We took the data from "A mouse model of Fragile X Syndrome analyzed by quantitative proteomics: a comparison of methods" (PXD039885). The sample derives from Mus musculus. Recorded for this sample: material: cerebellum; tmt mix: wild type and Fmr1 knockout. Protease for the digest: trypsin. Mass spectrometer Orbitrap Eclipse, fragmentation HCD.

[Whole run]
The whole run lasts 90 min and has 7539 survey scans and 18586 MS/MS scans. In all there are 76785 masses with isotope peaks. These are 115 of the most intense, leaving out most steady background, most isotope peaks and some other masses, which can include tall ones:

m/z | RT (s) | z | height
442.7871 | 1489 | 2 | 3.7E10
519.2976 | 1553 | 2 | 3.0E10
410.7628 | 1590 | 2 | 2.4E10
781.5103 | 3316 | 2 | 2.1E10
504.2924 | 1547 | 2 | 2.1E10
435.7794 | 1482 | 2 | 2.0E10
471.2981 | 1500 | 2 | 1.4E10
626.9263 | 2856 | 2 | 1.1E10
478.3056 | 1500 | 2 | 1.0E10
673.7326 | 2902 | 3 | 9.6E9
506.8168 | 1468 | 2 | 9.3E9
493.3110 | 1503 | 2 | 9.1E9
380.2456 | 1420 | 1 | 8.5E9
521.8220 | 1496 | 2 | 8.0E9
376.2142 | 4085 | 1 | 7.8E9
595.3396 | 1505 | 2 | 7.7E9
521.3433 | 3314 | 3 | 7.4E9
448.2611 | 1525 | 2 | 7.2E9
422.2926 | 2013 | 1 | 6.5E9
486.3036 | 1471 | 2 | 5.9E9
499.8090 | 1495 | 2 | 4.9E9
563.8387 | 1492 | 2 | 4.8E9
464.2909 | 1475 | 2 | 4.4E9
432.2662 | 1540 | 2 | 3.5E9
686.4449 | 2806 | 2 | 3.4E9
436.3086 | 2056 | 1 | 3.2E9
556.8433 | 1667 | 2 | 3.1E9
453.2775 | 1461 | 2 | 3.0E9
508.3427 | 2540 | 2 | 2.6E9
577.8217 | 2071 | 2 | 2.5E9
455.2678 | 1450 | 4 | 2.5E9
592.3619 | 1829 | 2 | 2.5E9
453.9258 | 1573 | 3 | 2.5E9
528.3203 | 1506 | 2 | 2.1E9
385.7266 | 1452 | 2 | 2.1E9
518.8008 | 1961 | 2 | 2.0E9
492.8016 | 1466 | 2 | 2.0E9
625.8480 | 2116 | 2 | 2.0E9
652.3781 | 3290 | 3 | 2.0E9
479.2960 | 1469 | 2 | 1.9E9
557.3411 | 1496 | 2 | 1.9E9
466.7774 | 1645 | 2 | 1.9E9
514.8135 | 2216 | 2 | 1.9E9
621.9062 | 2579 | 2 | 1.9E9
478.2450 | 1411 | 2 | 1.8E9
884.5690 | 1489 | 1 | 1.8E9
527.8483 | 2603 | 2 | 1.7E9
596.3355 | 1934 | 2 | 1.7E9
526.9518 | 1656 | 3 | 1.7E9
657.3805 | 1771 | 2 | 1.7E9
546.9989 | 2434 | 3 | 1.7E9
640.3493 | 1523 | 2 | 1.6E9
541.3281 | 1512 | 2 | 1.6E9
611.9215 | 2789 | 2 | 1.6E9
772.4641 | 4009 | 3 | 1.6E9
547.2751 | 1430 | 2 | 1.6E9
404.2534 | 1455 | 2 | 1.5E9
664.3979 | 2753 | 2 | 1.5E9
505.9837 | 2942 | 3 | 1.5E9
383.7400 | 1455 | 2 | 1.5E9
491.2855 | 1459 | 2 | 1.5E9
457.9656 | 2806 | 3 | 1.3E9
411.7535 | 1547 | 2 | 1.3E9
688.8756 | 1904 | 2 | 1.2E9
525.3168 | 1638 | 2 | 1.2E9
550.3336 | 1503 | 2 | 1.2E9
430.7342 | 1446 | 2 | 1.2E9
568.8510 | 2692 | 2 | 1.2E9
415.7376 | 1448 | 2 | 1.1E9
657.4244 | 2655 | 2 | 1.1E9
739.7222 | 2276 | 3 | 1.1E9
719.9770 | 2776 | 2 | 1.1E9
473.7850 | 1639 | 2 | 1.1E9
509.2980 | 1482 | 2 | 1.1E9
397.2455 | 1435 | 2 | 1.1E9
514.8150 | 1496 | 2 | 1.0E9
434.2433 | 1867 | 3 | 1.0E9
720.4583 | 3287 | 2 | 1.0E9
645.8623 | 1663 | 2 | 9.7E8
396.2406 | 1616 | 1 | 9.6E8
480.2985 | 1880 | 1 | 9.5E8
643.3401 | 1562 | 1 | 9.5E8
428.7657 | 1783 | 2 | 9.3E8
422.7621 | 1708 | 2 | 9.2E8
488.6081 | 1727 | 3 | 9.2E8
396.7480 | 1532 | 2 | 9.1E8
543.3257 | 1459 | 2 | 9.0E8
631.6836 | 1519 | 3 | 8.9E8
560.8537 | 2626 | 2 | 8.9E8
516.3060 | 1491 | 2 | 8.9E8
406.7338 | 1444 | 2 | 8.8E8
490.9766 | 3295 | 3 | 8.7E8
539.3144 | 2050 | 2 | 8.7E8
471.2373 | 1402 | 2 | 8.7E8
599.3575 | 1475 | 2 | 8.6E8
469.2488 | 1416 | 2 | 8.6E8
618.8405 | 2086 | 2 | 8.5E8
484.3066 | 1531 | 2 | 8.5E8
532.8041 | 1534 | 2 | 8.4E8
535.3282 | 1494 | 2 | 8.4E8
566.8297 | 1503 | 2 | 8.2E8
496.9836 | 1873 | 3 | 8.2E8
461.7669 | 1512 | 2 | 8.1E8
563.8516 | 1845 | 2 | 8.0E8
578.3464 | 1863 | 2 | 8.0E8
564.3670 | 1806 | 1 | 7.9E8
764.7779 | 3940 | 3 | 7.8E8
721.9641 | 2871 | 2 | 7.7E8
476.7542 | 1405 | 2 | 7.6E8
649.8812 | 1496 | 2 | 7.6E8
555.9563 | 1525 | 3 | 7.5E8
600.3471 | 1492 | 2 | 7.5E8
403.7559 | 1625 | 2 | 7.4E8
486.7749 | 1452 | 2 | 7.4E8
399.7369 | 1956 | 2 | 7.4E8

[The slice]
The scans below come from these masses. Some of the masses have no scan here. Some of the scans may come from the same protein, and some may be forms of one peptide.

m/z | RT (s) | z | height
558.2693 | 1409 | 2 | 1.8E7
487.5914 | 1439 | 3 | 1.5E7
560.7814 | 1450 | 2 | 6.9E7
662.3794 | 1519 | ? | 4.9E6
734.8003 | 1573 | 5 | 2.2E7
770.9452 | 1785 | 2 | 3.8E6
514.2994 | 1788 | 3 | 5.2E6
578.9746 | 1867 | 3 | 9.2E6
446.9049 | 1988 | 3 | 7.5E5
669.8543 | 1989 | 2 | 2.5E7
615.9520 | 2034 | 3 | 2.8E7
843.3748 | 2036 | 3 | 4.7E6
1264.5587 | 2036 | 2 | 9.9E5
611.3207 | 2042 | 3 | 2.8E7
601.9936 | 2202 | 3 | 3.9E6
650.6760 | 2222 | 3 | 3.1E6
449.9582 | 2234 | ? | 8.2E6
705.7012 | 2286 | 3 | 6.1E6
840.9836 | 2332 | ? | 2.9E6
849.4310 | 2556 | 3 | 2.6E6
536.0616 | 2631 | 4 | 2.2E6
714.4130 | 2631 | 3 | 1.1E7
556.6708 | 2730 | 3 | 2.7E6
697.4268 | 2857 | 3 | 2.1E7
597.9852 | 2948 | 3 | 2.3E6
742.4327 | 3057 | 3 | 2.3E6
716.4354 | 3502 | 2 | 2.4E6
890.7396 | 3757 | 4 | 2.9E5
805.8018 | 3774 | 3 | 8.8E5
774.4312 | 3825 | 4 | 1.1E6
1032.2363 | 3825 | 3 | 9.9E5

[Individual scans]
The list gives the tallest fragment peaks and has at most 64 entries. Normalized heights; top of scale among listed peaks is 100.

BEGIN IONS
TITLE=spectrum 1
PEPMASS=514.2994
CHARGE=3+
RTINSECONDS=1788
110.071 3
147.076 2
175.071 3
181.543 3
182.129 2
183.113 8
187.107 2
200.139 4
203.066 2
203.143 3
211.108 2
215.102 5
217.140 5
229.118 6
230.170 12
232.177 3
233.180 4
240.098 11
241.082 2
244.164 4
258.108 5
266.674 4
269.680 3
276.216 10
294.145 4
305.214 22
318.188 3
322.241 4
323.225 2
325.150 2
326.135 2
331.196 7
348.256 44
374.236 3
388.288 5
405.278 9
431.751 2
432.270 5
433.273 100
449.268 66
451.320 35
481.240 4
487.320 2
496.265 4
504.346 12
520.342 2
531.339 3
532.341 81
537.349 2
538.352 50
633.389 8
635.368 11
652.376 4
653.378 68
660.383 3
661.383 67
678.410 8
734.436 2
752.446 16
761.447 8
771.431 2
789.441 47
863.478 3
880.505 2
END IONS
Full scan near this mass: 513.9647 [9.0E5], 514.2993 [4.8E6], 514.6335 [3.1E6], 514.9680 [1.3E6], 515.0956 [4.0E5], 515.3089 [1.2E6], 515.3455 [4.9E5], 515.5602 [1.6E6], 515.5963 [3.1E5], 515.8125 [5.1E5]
Peptide call: (tmtpro)-QVEQVDSK(tmtpro)
Certainty: 0.99
Other contenders: -
Source protein: ATP-dependent DNA helicase Q1 (Recql, Q9Z129)
Marked peaks: 175.071 int. DS-28; 187.107 int. VD-28; 203.066 int. DS; 211.108 int. VE-18; 215.102 int. VD; 229.118 int. VE; 240.098 int. EQ-18; 258.108 int. EQ; 269.680 y2^2; 305.214 cleaved tag; 318.188 y3-18^2; 405.278 a1; 431.751 y5-18^2; 433.273 b1; 451.320 y1; 504.346 a2; 520.342 y2-18; 532.341 b2; 538.352 y2; 633.389 a3; 635.368 y3-18; 653.378 y3; 661.383 b3; 734.436 y4-18; 752.446 y4; 761.447 a4; 771.431 b4-18; 789.441 b4; 863.478 y5-17; 880.505 y5

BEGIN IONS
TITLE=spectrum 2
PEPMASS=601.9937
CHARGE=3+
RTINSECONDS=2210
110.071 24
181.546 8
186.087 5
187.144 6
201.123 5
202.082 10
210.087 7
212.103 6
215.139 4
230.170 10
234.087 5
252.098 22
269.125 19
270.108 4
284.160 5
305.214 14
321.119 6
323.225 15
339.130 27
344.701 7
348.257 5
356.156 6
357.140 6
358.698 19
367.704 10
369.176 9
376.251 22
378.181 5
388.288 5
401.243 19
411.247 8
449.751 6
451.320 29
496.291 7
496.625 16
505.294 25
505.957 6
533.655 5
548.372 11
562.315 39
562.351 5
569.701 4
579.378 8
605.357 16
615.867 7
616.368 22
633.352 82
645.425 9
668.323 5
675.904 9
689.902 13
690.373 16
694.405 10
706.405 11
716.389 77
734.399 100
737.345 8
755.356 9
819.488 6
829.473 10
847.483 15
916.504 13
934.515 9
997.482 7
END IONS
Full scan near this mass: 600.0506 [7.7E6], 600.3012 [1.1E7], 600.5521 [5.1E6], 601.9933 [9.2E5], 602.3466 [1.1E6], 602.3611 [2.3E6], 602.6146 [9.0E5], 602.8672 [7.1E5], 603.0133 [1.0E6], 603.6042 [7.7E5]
Peptide call: (tmtpro)-SM(ox)ESIEIDQK(tmtpro)
Certainty: 0.99
Other contenders: -
Source protein: Dual specificity mitogen-activated protein kinase kinase 7 (Map2k7, Q8CE90)
Marked peaks: 305.214 cleaved tag; 451.320 y1; 562.351 y2-17; 579.378 y2; 633.352 y8^2; 668.323 b3; 694.405 y3; 737.345 b4-18; 755.356 b4; 997.482 b6

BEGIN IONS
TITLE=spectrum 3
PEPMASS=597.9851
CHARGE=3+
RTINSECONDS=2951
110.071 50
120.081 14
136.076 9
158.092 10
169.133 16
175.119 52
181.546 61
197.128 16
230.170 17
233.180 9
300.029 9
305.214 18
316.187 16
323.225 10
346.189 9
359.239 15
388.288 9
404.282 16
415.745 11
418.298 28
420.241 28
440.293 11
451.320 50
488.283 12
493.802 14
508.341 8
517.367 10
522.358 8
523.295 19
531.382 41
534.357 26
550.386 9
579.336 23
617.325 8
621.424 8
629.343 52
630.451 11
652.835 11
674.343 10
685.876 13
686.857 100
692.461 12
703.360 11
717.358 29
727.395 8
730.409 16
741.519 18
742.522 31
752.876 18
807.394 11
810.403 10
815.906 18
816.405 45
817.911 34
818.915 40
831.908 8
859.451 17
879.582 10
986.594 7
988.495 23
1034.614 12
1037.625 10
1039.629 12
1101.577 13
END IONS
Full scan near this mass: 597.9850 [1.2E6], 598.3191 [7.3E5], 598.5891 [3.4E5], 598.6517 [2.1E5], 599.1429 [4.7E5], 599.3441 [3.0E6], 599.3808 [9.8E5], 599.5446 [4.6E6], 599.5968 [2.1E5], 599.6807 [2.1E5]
Peptide call: (tmtpro)-DDRIEELEEALR
Certainty: 0.99
Other contenders: -
Source protein: ELKS/Rab6-interacting/CAST family member 1 (Erc1, Q99MI1)
Marked peaks: 158.092 y1-17; 175.119 y1; 305.214 cleaved tag; 346.189 b3^2; 359.239 y3; 420.241 b1; 488.283 y4; 617.325 y5; 629.343 y10^2; 652.835 b8^2; 674.343 b3-17; 686.857 y11^2; 717.358 b9^2; 730.409 y6; 752.876 b10^2; 859.451 y7; 988.495 y8; 1101.577 y9
Another precursor seems to contribute: (tmtpro)-VLIANNGIAAVK(tmtpro), 3+, precursor 597.72. Ions: 451.320 y1; 517.367 b2; 550.386 y2; 621.424 y3; 630.451 b3; 692.461 y4; 986.594 b7

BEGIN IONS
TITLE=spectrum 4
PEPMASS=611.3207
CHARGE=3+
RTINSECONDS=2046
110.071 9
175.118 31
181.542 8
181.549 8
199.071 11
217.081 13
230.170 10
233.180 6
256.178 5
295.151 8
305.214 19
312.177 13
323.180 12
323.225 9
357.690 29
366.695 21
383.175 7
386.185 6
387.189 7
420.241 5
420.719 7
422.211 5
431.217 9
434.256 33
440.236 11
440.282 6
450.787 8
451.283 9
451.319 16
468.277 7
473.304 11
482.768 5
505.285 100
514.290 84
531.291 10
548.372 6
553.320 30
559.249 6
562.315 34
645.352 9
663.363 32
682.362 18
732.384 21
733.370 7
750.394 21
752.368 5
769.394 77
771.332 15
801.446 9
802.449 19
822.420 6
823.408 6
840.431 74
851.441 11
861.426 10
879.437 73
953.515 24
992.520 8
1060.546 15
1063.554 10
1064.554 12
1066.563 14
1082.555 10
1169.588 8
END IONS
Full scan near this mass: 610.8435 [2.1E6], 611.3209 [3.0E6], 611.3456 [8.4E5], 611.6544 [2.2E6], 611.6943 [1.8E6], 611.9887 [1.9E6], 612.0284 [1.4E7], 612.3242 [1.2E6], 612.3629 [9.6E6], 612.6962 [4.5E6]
Peptide call: (tmtpro)-EQTSELASELQHR
Certainty: 0.99
Other contenders: -
Source protein: GRIP1-associated protein 1 (Gripap1, Q8VD04)
Marked peaks: 110.071 immonium H; 175.118 y1; 199.071 int. SE-18; 217.081 int. SE; 295.151 y2-17; 305.214 cleaved tag; 312.177 y2; 420.719 y7^2; 434.256 b1; 440.236 y3; 553.320 y4; 562.315 b2; 645.352 b3-18; 663.363 b3; 682.362 y5; 732.384 b4-18; 733.370 b4-17; 750.394 b4; 752.368 y6-17; 769.394 y6; 822.420 y7-18; 823.408 y7-17; 840.431 y7; 851.441 a5; 861.426 b5-18; 879.437 b5; 953.515 y8; 992.520 b6; 1063.554 b7; 1064.554 y9-18; 1082.555 y9; 1169.588 y10

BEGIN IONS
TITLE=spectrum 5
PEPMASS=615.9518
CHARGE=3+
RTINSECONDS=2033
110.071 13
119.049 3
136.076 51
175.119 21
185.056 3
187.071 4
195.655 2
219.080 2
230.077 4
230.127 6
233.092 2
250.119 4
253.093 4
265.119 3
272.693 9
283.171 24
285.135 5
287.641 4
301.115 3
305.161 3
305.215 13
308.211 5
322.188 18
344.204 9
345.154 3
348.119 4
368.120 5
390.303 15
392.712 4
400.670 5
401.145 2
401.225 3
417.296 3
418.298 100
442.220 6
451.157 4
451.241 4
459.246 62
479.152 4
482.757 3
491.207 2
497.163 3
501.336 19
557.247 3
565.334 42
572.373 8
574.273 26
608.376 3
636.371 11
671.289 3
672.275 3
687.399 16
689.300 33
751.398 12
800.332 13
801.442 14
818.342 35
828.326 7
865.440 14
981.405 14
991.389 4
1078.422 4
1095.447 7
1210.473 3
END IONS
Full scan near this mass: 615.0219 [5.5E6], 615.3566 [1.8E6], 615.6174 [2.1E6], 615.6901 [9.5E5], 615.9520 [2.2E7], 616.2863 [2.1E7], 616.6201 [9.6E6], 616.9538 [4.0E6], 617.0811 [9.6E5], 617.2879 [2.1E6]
Peptide call: (tmtpro)-LM(ox)ADNYEDDHFR
Certainty: 0.99
Other contenders: -
Source protein: ELKS/Rab6-interacting/CAST family member 1 (Erc1, Q99MI1)
Marked peaks: 110.071 immonium H; 136.076 immonium Y; 175.119 y1; 187.071 int. AD; 219.080 int. M(ox)A; 230.077 int. DN; 230.127 y3^2; 253.093 int. DH; 285.135 int. HF; 287.641 y4^2; 301.115 int. ADN; 305.161 y2-17; 305.215 cleaved tag; 322.188 y2; 345.154 y5^2; 368.120 int. DDH; 390.303 a1; 400.670 y6-18^2; 418.298 b1; 442.220 y3-17; 459.246 y3; 491.207 y7^2; 497.163 int. EDDH; 501.336 b2-64; 557.247 y4-17; 565.334 b2; 572.373 b3-64; 574.273 y4; 608.376 a3; 636.371 b3; 671.289 y5-18; 672.275 y5-17; 687.399 b4-64; 689.300 y5; 751.398 b4; 800.332 y6-18; 801.442 b5-64; 818.342 y6; 865.440 b5; 981.405 y7; 1078.422 y8-17; 1095.447 y8; 1210.473 y9

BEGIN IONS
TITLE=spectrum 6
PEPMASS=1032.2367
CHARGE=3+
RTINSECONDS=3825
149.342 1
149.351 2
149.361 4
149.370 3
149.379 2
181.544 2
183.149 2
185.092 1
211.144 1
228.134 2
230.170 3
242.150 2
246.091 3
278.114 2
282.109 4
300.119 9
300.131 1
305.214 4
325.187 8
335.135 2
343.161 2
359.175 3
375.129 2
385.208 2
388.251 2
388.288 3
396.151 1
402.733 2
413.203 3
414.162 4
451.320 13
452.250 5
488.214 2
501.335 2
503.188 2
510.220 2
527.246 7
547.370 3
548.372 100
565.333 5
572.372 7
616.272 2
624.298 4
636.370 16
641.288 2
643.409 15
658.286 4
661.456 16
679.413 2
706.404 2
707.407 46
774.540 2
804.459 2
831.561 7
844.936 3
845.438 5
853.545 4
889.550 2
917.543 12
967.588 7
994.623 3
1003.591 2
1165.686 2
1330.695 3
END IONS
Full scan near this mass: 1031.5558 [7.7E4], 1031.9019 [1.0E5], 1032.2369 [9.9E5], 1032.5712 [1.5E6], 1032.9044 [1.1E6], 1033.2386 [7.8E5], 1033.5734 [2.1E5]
Peptide call: (tmtpro)-M(ox)LAAPINPSDINMIQGNYGLLPK(tmtpro)
Certainty: 0.99
Other contenders: -
Source protein: Enoyl-[acyl-carrier-protein] reductase, mitochondrial (Mecr, Q9DCS3)
Marked peaks: 183.149 int. PI-28; 185.092 int. PS; 211.144 int. PI; 228.134 int. IN; 242.150 int. IQ; 246.091 int. NM; 278.114 int. NY; 282.109 int. PSD-18; 300.119 int. PSD; 300.131 int. QGN; 305.214 cleaved tag; 325.187 int. PIN; 335.135 int. GNY; 343.161 int. DIN; 359.175 int. INM; 413.203 int. PSDI; 414.162 int. NPSD; 451.320 y1; 452.250 b1; 501.335 b2-64; 527.246 int. PSDIN; 548.372 y2; 565.333 b2; 572.372 b3-64; 624.298 int. PINPSD; 636.370 b3; 643.409 b4-64; 658.286 int. PSDINM; 661.456 y3; 679.413 a4; 707.407 b4; 774.540 y4; 804.459 b5; 831.561 y5; 853.545 b6-64; 889.550 a6; 917.543 b6; 967.588 b7-64; 994.623 y6; 1165.686 y8; 1330.695 b10

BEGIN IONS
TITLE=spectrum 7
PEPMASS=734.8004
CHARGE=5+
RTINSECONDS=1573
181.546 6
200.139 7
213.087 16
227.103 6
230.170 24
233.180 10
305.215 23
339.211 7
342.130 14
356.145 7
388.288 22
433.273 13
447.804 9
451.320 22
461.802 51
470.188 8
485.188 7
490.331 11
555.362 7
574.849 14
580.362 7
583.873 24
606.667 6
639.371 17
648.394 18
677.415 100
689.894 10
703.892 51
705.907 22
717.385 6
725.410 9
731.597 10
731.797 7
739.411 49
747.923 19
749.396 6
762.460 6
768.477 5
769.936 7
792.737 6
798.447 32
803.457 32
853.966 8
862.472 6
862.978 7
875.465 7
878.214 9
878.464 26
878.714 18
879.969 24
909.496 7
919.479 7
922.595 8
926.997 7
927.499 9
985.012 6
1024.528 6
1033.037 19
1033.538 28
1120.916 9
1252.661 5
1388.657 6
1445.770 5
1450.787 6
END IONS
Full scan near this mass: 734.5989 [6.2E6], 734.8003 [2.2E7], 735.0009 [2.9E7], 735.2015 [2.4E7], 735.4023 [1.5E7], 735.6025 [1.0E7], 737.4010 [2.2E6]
Peptide call: QGK(tmtpro)PEEEAK(tmtpro)PDEQGQDEGK(tmtpro)PEK(tmtpro)
Certainty: 0.99
Other contenders: -
Source protein: Transcription elongation factor A protein-like 3 (Tceal3, Q8R0A5)
Marked peaks: 305.215 cleaved tag; 339.211 y3^2; 342.130 int. PDE; 356.145 int. PEE; 451.320 y1; 470.188 int. PDEQ; 485.188 int. PEEE; 555.362 y4^2; 580.362 y2; 583.873 y5^2; 606.667 b11^3; 648.394 y6^2; 677.415 y3; 705.907 y7^2; 769.936 y8^2; 798.447 y9^2; 803.457 b9^2; 853.966 y10-17^2; 862.472 y10^2; 862.978 y10^2+i; 909.496 b11^2; 926.997 y11^2; 927.499 y11^2+i; 1024.528 y13-17^2; 1033.037 y13^2; 1033.538 y13^2+i

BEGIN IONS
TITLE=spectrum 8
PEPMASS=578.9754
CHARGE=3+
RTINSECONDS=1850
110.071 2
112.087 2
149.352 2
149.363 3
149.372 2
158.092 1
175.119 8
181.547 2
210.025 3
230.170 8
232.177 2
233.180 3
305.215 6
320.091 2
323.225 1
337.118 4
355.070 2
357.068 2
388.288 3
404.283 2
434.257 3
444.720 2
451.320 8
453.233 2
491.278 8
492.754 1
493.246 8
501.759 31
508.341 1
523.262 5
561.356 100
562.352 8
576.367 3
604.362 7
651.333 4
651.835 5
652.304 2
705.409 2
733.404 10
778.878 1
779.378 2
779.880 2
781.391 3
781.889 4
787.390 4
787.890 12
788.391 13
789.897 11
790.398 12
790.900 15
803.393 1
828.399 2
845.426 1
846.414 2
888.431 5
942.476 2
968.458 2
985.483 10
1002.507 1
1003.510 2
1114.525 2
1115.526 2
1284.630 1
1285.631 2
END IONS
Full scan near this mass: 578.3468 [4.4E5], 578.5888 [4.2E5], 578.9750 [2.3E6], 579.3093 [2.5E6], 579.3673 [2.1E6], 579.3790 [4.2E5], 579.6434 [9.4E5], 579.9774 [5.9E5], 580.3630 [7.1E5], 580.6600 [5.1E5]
Peptide call: (tmtpro)-EGIEPPRESFNR
Certainty: 0.99
Other contenders: -
Source protein: mRNA (2'-O-methyladenosine-N(6)-)-methyltransferase (Pcif1, P59114)
Marked peaks: 112.087 immonium R-17; 158.092 y1-17; 175.119 y1; 305.215 cleaved tag; 434.257 b1; 444.720 y7-17^2; 453.233 y7^2; 491.278 b2; 492.754 y8-18^2; 493.246 y8-17^2; 501.759 y8^2; 523.262 y4; 576.367 a3; 604.362 b3; 651.333 y11^2; 651.835 y11^2+i; 652.304 y5; 705.409 a4; 733.404 b4; 790.398 y6-18; 888.431 y7-17; 985.483 y8-17; 1002.507 y8; 1003.510 y8+i; 1114.525 y9-17; 1115.526 y9-17+i; 1284.630 y11-17; 1285.631 y11-17+i

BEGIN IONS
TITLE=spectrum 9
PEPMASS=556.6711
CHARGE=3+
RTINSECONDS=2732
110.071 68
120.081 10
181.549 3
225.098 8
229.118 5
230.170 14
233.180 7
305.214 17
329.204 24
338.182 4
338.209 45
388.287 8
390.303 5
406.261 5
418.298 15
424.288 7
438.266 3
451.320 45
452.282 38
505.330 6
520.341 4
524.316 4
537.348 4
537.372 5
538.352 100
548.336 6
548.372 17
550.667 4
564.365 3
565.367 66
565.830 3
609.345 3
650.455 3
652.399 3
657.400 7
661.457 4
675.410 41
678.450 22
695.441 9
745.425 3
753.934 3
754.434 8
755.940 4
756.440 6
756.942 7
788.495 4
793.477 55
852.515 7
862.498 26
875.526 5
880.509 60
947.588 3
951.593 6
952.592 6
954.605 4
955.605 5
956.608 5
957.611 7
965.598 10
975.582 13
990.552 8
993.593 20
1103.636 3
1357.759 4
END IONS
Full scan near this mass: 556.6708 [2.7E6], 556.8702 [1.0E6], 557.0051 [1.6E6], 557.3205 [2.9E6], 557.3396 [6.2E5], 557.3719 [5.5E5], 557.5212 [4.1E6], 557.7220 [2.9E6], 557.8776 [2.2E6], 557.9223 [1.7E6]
Peptide call: (tmtpro)-FLIDSIHSK(tmtpro)
Certainty: 0.99
Other contenders: -
Source protein: Ran-binding protein 6 (Ranbp6, Q8BIV3)
Marked peaks: 110.071 immonium H; 120.081 immonium F; 225.098 int. HS; 229.118 int. ID; 305.214 cleaved tag; 329.204 y3-18^2; 338.182 int. SIH; 338.209 y3^2; 424.288 a1; 438.266 y5^2; 451.320 y1; 452.282 b1; 520.341 y2-18; 537.372 a2; 538.352 y2; 550.667 parent-18^3; 565.367 b2; 565.830 b7^2; 609.345 b8^2; 650.455 a3; 657.400 y3-18; 675.410 y3; 678.450 b3; 788.495 y4; 793.477 b4; 852.515 a5; 862.498 b5-18; 875.526 y5; 880.509 b5; 965.598 a6; 975.582 b6-18; 990.552 y6; 993.593 b6; 1103.636 y7

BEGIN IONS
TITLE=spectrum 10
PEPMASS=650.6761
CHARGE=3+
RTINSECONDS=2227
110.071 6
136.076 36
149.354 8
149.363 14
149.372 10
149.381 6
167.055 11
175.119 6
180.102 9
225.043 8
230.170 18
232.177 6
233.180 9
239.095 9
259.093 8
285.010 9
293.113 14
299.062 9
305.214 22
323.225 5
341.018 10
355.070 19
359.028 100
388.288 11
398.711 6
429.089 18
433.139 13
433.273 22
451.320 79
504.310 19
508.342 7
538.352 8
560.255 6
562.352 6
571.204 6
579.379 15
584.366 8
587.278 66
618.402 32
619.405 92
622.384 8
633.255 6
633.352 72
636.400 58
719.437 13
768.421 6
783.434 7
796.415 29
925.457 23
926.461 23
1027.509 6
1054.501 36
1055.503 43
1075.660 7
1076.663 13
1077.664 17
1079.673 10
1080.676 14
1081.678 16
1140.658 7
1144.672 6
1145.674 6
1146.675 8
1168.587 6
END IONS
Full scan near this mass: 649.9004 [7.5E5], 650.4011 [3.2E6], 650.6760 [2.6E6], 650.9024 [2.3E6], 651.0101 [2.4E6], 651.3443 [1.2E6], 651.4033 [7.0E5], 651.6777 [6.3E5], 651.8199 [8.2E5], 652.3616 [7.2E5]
Peptide call: (tmtpro)-QAEYEELM(ox)GQK(tmtpro)
Certainty: 0.99
Other contenders: -
Source protein: GRIP1-associated protein 1 (Gripap1, Q8VD04)
Marked peaks: 136.076 immonium Y; 305.214 cleaved tag; 433.273 b1; 451.320 y1; 504.310 b2; 562.352 y2-17; 579.379 y2; 633.352 b3; 636.400 y3; 719.437 y4-64; 768.421 a4; 783.434 y4; 796.415 b4; 925.457 b5; 926.461 b5+i; 1054.501 b6; 1055.503 b6+i

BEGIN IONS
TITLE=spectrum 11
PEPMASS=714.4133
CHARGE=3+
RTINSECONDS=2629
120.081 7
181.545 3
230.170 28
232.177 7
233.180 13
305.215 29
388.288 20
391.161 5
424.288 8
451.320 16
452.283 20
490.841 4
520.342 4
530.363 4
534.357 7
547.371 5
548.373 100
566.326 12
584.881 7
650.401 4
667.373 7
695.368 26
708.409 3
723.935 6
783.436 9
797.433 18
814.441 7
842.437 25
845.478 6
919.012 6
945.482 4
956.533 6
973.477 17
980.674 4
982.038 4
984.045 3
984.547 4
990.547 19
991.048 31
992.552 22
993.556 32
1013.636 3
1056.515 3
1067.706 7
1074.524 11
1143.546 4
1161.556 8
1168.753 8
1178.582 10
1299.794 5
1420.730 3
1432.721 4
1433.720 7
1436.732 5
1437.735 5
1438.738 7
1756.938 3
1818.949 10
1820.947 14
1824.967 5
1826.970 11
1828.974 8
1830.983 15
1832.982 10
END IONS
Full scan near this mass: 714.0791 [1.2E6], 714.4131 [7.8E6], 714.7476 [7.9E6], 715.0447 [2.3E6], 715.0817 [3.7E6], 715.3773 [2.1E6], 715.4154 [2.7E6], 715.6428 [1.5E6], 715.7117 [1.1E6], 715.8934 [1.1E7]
Peptide call: (tmtpro)-FNEFMTSK(tmtpro)PK(tmtpro)
Certainty: 0.99
Other contenders: -
Source protein: Formin-binding protein 1 (Fnbp1, Q80TY0)
Marked peaks: 120.081 immonium F; 305.215 cleaved tag; 391.161 int. NEF; 424.288 a1; 451.320 y1; 452.283 b1; 490.841 y3^2; 520.342 int. SK(tmtpro); 530.363 y2-18; 534.357 y4^2; 548.373 y2; 566.326 b2; 584.881 y5^2; 650.401 y6^2; 667.373 a3; 695.368 b3; 708.409 parent-18^3; 723.935 y7^2; 797.433 b8^2; 814.441 a4; 842.437 b4; 845.478 y9^2; 945.482 a5; 973.477 b5; 980.674 y3; 1056.515 b6-18; 1067.706 y4; 1074.524 b6; 1143.546 b7-18; 1161.556 b7; 1168.753 y5; 1299.794 y6

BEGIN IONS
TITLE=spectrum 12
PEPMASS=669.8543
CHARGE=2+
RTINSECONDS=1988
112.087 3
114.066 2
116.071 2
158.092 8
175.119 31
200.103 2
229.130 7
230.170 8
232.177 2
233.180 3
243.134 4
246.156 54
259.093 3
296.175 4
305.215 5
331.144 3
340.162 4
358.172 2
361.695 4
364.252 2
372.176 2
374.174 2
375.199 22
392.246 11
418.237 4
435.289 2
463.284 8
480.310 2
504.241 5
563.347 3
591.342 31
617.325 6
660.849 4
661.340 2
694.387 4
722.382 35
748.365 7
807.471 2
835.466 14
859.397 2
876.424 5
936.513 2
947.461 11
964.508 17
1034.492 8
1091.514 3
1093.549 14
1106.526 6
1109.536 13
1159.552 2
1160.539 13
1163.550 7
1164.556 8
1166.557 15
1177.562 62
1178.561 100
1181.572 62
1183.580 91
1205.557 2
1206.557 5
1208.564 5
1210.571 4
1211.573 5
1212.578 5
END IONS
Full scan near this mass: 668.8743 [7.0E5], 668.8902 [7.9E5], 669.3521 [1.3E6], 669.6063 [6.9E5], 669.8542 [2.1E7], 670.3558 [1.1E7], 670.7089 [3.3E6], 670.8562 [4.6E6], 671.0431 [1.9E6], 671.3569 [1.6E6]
Peptide call: (tmtpro)-SAQMLEEAR
Certainty: 0.99
Other contenders: -
Source protein: ELKS/Rab6-interacting/CAST family member 1 (Erc1, Q99MI1)
Marked peaks: 112.087 immonium R-17; 158.092 y1-17; 175.119 y1; 229.130 y2-17; 246.156 y2; 305.215 cleaved tag; 331.144 int. AQM; 358.172 y3-17; 364.252 a1; 372.176 int. LEE; 374.174 int. MLE; 375.199 y3; 392.246 b1; 435.289 a2; 463.284 b2; 504.241 y4; 563.347 a3; 591.342 b3; 617.325 y5; 660.849 parent-18^2; 661.340 parent-17^2; 694.387 a4; 722.382 b4; 748.365 y6; 807.471 a5; 835.466 b5; 859.397 y7-17; 876.424 y7; 936.513 a6; 947.461 y8; 964.508 b6; 1093.549 b7

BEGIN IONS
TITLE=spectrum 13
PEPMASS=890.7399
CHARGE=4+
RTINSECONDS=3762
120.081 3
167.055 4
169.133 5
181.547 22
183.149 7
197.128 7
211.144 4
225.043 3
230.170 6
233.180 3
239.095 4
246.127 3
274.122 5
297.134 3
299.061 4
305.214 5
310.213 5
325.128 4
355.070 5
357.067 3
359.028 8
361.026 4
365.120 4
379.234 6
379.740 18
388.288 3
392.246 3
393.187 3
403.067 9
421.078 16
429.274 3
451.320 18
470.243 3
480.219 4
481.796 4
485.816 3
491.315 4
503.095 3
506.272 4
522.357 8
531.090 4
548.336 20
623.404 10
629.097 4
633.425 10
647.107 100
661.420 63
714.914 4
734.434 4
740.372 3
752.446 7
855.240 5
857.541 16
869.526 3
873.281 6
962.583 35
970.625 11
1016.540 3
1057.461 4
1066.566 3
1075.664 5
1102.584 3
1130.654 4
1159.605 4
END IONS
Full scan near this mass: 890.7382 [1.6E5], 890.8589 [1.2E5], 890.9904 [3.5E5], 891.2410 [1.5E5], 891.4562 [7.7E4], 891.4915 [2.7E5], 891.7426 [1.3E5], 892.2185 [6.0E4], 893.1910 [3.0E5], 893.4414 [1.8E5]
Peptide call: (tmtpro)-SVGIPVLC(cam)LNATDDVFSPSHAIPIETAK(tmtpro)
Certainty: 0.99
Other contenders: -
Source protein: Phospholipase ABHD3 (Abhd3, Q91ZH7)
Marked peaks: 120.081 immonium F; 305.214 cleaved tag; 310.213 int. IPV; 392.246 b1; 393.187 int. PSHA; 451.320 y1; 470.243 int. PVLC(cam); 481.796 y6^2; 491.315 b2; 506.272 int. PSHAI; 522.357 y2; 548.336 b3; 623.404 y3; 633.425 a4; 661.420 b4; 734.434 y11^2; 752.446 y4; 857.541 b6; 962.583 y6; 970.625 b7; 1066.566 y17^2; 1075.664 y7; 1130.654 b8

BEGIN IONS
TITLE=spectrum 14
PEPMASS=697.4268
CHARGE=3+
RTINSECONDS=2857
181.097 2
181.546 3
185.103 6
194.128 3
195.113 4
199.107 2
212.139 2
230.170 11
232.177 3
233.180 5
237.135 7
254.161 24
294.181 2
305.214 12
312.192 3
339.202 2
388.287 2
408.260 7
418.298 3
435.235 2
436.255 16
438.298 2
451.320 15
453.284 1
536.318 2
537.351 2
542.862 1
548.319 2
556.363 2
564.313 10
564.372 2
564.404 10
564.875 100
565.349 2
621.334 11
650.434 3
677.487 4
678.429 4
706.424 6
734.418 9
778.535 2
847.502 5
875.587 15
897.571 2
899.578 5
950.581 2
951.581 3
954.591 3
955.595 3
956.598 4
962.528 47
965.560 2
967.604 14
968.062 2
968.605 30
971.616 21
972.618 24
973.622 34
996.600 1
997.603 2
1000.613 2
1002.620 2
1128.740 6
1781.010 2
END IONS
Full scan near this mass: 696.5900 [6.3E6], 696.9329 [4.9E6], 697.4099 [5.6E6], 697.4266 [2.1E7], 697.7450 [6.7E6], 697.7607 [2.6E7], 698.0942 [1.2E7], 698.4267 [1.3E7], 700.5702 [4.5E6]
Peptide call: (tmtpro)-MQGILDPRPTIIK(tmtpro)
Certainty: 0.99
Other contenders: -
Source protein: Gephyrin (Gphn, Q8BUV3)
Marked peaks: 181.097 int. PT-18; 199.107 int. PT; 254.161 int. PR; 294.181 int. PTI-18; 305.214 cleaved tag; 312.192 int. PTI; 408.260 a1; 436.255 b1; 438.298 y5^2; 451.320 y1; 536.318 a2; 556.363 y7-17^2; 564.313 b2; 564.404 y2; 564.875 y7^2; 565.349 int. PRPTI; 621.334 b3; 677.487 y3; 678.429 int. PRPTII; 706.424 a4; 734.418 b4; 778.535 y4; 847.502 b5; 875.587 y5; 962.528 b6; 1128.740 y7

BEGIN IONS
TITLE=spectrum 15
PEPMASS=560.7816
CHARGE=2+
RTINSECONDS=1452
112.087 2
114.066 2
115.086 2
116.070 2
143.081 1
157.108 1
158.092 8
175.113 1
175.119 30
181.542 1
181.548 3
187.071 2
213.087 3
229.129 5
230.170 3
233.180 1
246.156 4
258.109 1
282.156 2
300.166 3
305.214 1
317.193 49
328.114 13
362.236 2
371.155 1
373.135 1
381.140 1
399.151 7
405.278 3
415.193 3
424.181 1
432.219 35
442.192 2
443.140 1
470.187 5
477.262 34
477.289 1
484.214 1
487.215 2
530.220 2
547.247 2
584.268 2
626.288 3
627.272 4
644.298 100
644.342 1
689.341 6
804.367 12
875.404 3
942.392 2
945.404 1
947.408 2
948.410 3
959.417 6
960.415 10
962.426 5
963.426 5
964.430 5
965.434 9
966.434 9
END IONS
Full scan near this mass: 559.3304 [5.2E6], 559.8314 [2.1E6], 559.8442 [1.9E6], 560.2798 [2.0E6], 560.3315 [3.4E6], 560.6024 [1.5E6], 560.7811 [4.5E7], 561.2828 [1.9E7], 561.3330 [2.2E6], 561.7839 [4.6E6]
Peptide call: (tmtpro)-GDPDDAAR
Certainty: 0.99
Other contenders: -
Source protein: Neurochondrin (Ncdn, Q9Z0E0)
Marked peaks: 112.087 immonium R-17; 115.086 int. AA-28; 143.081 int. AA; 157.108 y1-18; 158.092 y1-17; 175.119 y1; 187.071 int. DA; 213.087 int. DP; 229.129 y2-17; 246.156 y2; 258.109 int. DAA; 300.166 y3-17; 305.214 cleaved tag; 317.193 y3; 328.114 int. DPD; 362.236 b1; 373.135 int. DDAA; 399.151 int. PDDA; 415.193 y4-17; 432.219 y4; 443.140 int. DPDD; 470.187 int. PDDAA; 477.262 b2; 530.220 y5-17; 547.247 y5; 626.288 y6-18; 627.272 y6-17; 644.298 y6; 689.341 b4; 804.367 b5; 875.404 b6

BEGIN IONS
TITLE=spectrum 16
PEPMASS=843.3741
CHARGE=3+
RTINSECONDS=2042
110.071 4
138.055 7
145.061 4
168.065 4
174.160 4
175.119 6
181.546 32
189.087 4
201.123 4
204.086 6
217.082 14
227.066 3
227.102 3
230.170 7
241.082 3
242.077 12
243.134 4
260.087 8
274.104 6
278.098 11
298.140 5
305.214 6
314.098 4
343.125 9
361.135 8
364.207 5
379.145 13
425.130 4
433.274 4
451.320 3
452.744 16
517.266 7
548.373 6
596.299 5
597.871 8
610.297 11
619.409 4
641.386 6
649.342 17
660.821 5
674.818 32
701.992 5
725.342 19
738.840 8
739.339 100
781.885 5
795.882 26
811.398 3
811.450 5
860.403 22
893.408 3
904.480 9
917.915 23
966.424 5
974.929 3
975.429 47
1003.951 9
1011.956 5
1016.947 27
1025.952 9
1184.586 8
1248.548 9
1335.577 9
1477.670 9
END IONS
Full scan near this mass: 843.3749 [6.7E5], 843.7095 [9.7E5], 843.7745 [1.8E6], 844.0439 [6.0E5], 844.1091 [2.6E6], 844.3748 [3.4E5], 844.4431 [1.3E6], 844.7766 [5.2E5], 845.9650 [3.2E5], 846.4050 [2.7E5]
Peptide call: (tmtpro)-RSGPSDEGEEEIEDDTVTN(deam)GS
Certainty: 0.90
Other contenders: -
Source protein: U2 small nuclear ribonucleoprotein A' (Snrpa1, P57784)
Marked peaks: 145.061 y2-18; 189.087 int. DT-28; 201.123 int. TV; 217.082 int. DT; 243.134 int. EI; 260.087 y3-18; 274.104 int. TN(deam)G; 278.098 y3; 305.214 cleaved tag; 361.135 y4-18; 379.145 y4; 452.744 b6^2; 517.266 b7^2; 610.297 b9^2; 674.818 b10^2; 739.339 b11^2; 795.882 b12^2; 860.403 b13^2; 904.480 b6; 917.915 b14^2; 966.424 b15-18^2; 975.429 b15^2; 1016.947 b16-18^2; 1025.952 b16^2; 1477.670 b11

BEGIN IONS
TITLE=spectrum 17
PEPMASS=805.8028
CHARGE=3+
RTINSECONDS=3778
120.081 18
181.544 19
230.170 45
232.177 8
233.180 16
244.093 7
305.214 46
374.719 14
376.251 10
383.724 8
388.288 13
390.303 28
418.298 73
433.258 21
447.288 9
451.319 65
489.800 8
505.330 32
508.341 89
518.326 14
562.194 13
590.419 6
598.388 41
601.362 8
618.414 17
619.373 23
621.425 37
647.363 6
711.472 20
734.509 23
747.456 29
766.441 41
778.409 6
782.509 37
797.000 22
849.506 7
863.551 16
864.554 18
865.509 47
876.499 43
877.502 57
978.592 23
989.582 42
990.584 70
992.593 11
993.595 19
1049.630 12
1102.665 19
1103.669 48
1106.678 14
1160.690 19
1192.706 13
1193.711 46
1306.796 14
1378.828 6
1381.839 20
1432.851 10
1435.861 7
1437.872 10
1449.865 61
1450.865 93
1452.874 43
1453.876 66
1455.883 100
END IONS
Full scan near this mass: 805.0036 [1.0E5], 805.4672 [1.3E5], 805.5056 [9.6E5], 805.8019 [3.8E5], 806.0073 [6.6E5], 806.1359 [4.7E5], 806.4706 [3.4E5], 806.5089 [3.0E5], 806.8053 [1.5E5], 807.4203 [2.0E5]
Peptide call: (tmtpro)-AAATFVLANENNIALFK(tmtpro)
Certainty: 0.99
Other contenders: -
Source protein: Ran-binding protein 6 (Ranbp6, Q8BIV3)
Marked peaks: 120.081 immonium F; 305.214 cleaved tag; 376.251 b1; 447.288 b2; 451.319 y1; 518.326 b3; 598.388 y2; 601.362 b4-18; 619.373 b4; 711.472 y3; 766.441 b5; 782.509 y4; 865.509 b6; 978.592 b7; 1049.630 b8

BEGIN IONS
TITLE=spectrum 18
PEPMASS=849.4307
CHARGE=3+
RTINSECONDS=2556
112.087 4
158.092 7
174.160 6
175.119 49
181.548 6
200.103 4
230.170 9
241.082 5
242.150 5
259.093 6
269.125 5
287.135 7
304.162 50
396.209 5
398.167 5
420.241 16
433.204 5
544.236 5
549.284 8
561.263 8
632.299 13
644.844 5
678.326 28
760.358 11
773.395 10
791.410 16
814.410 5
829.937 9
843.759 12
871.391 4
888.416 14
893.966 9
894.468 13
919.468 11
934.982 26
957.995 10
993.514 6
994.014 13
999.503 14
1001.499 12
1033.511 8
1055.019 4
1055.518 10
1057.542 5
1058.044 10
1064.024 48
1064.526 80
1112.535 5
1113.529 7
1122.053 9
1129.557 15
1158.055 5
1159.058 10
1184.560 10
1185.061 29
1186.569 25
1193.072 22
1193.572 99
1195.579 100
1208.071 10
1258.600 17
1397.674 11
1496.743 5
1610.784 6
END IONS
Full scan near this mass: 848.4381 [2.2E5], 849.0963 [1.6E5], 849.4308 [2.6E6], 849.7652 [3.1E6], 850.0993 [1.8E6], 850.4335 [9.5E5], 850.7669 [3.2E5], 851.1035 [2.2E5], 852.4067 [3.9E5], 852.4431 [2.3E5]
Peptide call: (tmtpro)-DEELQNVREQLQQAQEER
Certainty: 0.99
Other contenders: -
Source protein: GRIP1-associated protein 1 (Gripap1, Q8VD04)
Marked peaks: 112.087 immonium R-17; 158.092 y1-17; 175.119 y1; 200.103 int. QA; 241.082 int. EE-18; 242.150 int. LQ; 259.093 int. EE; 287.135 y2-17; 304.162 y2; 420.241 b1; 433.204 y3; 544.236 y4-17; 549.284 b2; 561.263 y4; 632.299 y5; 644.844 b8^2; 678.326 b3; 760.358 y6; 773.395 b10^2; 791.410 b4; 814.410 y13^2; 829.937 b11^2; 843.759 parent-17^3; 871.391 y7-17; 888.416 y7; 893.966 b12^2; 894.468 b12^2+i; 919.468 b5; 934.982 y15^2; 957.995 b13^2; 993.514 b14^2; 994.014 b14^2+i; 999.503 y16^2; 1001.499 y8; 1033.511 b6; 1055.019 y17-18^2; 1055.518 y17-17^2; 1057.542 b15^2; 1058.044 b15^2+i; 1064.024 y17^2; 1064.526 y17^2+i; 1112.535 y9-17; 1129.557 y9; 1258.600 y10; 1397.674 y11-17; 1496.743 y12-17; 1610.784 y13-17

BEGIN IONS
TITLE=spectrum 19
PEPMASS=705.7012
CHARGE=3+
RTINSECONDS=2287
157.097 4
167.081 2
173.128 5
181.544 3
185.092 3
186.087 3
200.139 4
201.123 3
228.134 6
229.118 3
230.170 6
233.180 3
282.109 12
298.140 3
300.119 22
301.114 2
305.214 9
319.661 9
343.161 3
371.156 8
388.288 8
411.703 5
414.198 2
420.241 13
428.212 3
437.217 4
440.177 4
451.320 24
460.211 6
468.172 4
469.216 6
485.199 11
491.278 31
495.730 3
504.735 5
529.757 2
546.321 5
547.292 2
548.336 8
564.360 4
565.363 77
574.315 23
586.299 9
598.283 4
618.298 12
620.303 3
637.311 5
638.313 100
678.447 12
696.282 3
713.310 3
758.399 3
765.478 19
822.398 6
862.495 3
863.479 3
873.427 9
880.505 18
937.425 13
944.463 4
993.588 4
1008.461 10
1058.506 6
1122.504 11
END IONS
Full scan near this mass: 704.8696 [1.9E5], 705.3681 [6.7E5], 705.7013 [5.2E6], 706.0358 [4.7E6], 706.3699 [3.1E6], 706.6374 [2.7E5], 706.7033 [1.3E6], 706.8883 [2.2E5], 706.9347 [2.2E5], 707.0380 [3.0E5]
Peptide call: (tmtpro)-DAM(ox)PSDANLN(deam)SINK(tmtpro)
Certainty: 0.99
Other contenders: -
Source protein: Protein phosphatase 3 catalytic subunit alpha (Ppp3ca, P63328)
Marked peaks: 157.097 int. PS-28; 167.081 int. PS-18; 173.128 int. SI-28; 185.092 int. PS; 186.087 int. AN; 200.139 int. NL-28; 201.123 int. SI; 228.134 int. NL; 229.118 int. LN(deam); 282.109 int. PSD-18; 300.119 int. PSD; 301.114 int. DAN; 305.214 cleaved tag; 343.161 int. NLN(deam); 371.156 int. PSDA; 414.198 int. DANL; 420.241 b1; 451.320 y1; 485.199 int. PSDAN; 491.278 b2; 548.336 y2-17; 565.363 y2; 574.315 b3-64; 598.283 int. PSDANL; 620.303 b3-18; 638.313 b3; 678.447 y3; 758.399 b5-64; 765.478 y4; 822.398 b5; 862.495 y5-18; 863.479 y5-17; 873.427 b6-64; 880.505 y5; 937.425 b6; 944.463 b7-64; 993.588 y6; 1008.461 b7; 1058.506 b8-64; 1122.504 b8

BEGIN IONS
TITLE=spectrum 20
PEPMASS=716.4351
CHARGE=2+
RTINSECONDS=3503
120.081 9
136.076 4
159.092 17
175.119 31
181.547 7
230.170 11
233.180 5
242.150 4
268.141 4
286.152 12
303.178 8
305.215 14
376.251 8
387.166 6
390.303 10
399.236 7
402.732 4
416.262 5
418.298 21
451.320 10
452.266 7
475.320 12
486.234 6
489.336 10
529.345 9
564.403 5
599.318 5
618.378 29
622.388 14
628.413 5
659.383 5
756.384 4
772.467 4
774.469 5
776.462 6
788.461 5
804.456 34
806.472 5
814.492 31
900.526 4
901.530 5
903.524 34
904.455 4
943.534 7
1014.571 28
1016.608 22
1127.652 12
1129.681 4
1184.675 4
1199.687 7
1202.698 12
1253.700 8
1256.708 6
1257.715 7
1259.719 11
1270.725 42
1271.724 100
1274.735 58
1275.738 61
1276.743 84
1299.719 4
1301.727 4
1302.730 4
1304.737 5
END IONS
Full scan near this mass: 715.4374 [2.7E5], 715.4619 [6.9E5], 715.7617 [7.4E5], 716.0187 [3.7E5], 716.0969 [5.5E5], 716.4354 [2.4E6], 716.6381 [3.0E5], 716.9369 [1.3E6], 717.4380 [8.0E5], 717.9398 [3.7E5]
Peptide call: (tmtpro)-LAEWVLIQR
Certainty: 0.99
Other contenders: -
Source protein: Pogo transposable element with ZNF domain (Pogz, Q8BZH4)
Marked peaks: 159.092 immonium W; 175.119 y1; 286.152 y2-17; 303.178 y2; 305.215 cleaved tag; 387.166 int. AEW; 390.303 a1; 399.236 y3-17; 416.262 y3; 418.298 b1; 486.234 int. AEWV; 489.336 b2; 529.345 y4; 618.378 b3; 628.413 y5; 776.462 a4; 804.456 b4; 814.492 y6; 903.524 b5; 943.534 y7; 1014.571 y8; 1016.608 b6

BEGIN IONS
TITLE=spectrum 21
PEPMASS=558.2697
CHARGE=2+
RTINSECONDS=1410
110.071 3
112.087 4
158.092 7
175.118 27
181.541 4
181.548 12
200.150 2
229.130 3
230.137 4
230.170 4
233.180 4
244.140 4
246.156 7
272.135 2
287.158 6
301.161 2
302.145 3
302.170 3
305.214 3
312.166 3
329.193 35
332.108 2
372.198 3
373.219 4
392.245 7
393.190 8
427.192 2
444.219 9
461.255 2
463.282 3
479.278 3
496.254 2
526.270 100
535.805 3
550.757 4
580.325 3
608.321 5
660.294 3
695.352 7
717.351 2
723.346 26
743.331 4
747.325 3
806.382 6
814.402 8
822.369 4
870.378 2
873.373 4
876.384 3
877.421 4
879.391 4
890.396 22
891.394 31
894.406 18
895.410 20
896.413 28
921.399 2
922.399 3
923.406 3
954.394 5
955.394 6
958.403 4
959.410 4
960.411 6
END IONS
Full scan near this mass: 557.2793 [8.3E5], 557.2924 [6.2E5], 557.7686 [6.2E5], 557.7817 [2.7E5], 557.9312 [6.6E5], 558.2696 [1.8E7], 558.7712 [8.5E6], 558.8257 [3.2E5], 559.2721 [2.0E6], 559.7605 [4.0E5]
Peptide call: (tmtpro)-SSEDM(ox)AR
Certainty: 0.99
Other contenders: -
Source protein: Translation initiation factor eIF2B subunit beta (Eif2b2, Q99LD9)
Marked peaks: 112.087 immonium R-17; 158.092 y1-17; 175.118 y1; 229.130 y2-17; 246.156 y2; 305.214 cleaved tag; 329.193 y3-64; 392.245 b1; 393.190 y3; 444.219 y4-64; 479.278 b2; 526.270 parent-64^2; 580.325 a3; 608.321 b3; 660.294 y6-64; 695.352 a4; 723.346 b4; 806.382 b5-64; 870.378 b5; 877.421 b6-64; 923.406 b6-18

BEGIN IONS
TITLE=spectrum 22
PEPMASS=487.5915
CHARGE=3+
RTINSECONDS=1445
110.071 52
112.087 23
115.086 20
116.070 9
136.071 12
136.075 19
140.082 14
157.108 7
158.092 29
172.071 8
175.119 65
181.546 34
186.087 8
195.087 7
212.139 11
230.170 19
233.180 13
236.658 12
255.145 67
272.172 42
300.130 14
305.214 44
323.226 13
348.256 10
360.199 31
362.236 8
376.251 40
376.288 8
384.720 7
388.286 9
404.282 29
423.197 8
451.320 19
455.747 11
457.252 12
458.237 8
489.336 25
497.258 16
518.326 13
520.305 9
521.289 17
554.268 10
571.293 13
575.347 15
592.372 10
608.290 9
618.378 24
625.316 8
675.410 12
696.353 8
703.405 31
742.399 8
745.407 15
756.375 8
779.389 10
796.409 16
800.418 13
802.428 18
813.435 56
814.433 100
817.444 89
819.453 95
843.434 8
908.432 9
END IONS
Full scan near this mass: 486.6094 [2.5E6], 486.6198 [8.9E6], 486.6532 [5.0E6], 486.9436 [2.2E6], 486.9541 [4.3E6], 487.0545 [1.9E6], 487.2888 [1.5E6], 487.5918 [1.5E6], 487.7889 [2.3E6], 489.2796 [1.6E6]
Peptide call: (tmtpro)-AIEM(ox)AQHGQR
Certainty: 0.99
Other contenders: -
Source protein: Serine/threonine-protein kinase BRSK2 (Brsk2, Q69Z98)
Marked peaks: 110.071 immonium H; 112.087 immonium R-17; 157.108 y1-18; 158.092 y1-17; 175.119 y1; 305.214 cleaved tag; 348.256 a1; 360.199 y3; 376.251 b1; 489.336 b2; 497.258 y4; 608.290 y5-17; 618.378 b3; 625.316 y5; 696.353 y6; 779.389 y7-64; 908.432 y8-64

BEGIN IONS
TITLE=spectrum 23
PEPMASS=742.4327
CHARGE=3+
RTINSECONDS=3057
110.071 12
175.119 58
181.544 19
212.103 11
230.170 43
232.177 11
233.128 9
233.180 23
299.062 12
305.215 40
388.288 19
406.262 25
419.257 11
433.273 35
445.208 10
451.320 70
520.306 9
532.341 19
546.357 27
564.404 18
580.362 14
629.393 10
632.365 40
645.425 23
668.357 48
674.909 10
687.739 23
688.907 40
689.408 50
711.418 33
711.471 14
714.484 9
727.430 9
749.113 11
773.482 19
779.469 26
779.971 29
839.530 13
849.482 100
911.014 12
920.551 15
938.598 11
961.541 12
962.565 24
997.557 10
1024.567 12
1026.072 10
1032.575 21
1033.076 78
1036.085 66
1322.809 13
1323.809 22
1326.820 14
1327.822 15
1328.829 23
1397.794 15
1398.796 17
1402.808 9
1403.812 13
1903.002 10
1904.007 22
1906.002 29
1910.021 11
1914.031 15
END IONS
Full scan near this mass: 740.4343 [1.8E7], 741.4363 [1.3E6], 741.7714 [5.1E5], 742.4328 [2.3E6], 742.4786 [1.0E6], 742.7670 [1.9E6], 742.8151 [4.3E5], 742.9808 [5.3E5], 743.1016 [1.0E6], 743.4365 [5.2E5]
Peptide call: (tmtpro)-TFDYK(tmtpro)IPYTTVLR
Certainty: 0.90
Other contenders: -
Source protein: FACT complex subunit SSRP1 (Ssrp1, Q08943)
Marked peaks: 175.119 y1; 305.215 cleaved tag; 406.262 b1; 632.365 b5^2; 668.357 b3; 688.907 b6^2; 689.408 b6^2+i; 779.469 y10^2; 779.971 y10^2+i; 849.482 y7; 911.014 b10-18^2; 962.565 y8

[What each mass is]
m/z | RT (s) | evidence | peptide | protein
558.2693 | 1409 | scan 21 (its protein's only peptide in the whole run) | (tmtpro)-SSEDM(ox)AR | Eif2b2 (rests on one peptide)
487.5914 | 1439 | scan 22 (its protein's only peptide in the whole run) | (tmtpro)-AIEM(ox)AQHGQR | Brsk2 (rests on one peptide)
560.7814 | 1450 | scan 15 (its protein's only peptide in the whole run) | (tmtpro)-GDPDDAAR | Ncdn (rests on one peptide)
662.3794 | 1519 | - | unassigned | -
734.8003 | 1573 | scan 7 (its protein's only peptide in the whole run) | QGK(tmtpro)PEEEAK(tmtpro)PDEQGQDEGK(tmtpro)PEK(tmtpro) | Tceal3 (rests on one peptide)
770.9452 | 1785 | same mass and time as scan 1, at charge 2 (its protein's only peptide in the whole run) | (tmtpro)-QVEQVDSK(tmtpro) | Recql (rests on one peptide)
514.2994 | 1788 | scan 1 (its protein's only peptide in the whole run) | (tmtpro)-QVEQVDSK(tmtpro) | Recql (rests on one peptide)
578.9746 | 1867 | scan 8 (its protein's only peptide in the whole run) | (tmtpro)-EGIEPPRESFNR | Pcif1 (rests on one peptide)
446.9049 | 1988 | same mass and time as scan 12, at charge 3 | (tmtpro)-SAQMLEEAR | Erc1
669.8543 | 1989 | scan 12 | (tmtpro)-SAQMLEEAR | Erc1
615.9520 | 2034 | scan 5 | (tmtpro)-LM(ox)ADNYEDDHFR | Erc1
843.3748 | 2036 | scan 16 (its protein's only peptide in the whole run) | (tmtpro)-RSGPSDEGEEEIEDDTVTN(deam)GS | Snrpa1 (rests on one peptide)
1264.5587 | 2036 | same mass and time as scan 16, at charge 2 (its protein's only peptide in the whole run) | (tmtpro)-RSGPSDEGEEEIEDDTVTN(deam)GS | Snrpa1 (rests on one peptide)
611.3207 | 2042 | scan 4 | (tmtpro)-EQTSELASELQHR | Gripap1
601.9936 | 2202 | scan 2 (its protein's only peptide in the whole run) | (tmtpro)-SM(ox)ESIEIDQK(tmtpro) | Map2k7 (rests on one peptide)
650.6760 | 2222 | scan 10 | (tmtpro)-QAEYEELM(ox)GQK(tmtpro) | Gripap1
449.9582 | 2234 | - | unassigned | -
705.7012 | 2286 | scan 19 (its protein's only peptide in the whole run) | (tmtpro)-DAM(ox)PSDANLN(deam)SINK(tmtpro) | Ppp3ca (rests on one peptide)
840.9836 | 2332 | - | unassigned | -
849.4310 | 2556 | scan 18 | (tmtpro)-DEELQNVREQLQQAQEER | Gripap1
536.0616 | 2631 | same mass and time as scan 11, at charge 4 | (tmtpro)-FNEFMTSK(tmtpro)PK(tmtpro) | Fnbp1
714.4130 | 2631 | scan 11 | (tmtpro)-FNEFMTSK(tmtpro)PK(tmtpro) | Fnbp1
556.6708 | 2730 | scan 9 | (tmtpro)-FLIDSIHSK(tmtpro) | Ranbp6
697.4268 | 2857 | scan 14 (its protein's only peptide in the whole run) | (tmtpro)-MQGILDPRPTIIK(tmtpro) | Gphn (rests on one peptide)
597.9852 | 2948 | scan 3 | (tmtpro)-DDRIEELEEALR | Erc1
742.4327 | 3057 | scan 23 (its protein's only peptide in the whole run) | (tmtpro)-TFDYK(tmtpro)IPYTTVLR | Ssrp1 (rests on one peptide)
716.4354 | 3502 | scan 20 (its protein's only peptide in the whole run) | (tmtpro)-LAEWVLIQR | Pogz (rests on one peptide)
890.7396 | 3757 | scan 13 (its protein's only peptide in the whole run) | (tmtpro)-SVGIPVLC(cam)LNATDDVFSPSHAIPIETAK(tmtpro) | Abhd3 (rests on one peptide)
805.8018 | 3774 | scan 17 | (tmtpro)-AAATFVLANENNIALFK(tmtpro) | Ranbp6
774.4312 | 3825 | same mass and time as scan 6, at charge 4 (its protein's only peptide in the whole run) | (tmtpro)-M(ox)LAAPINPSDINMIQGNYGLLPK(tmtpro) | Mecr (rests on one peptide)
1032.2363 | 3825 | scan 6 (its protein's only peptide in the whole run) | (tmtpro)-M(ox)LAAPINPSDINMIQGNYGLLPK(tmtpro) | Mecr (rests on one peptide)

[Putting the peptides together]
- Scans 3, 5 and 12: 3 peptides of ELKS/Rab6-interacting/CAST family member 1 (Erc1, Q99MI1). These scans cover residues 811-819, 840-851 and 986-997 of its 1120 residues.
- Scans 4, 10 and 18: 3 peptides of GRIP1-associated protein 1 (Gripap1, Q8VD04). These scans cover residues 326-349 and 527-544 of its 806 residues.
- Scans 9 and 17: 2 peptides of Ran-binding protein 6 (Ranbp6, Q8BIV3). These scans cover residues 143-151 and 204-220 of its 1105 residues.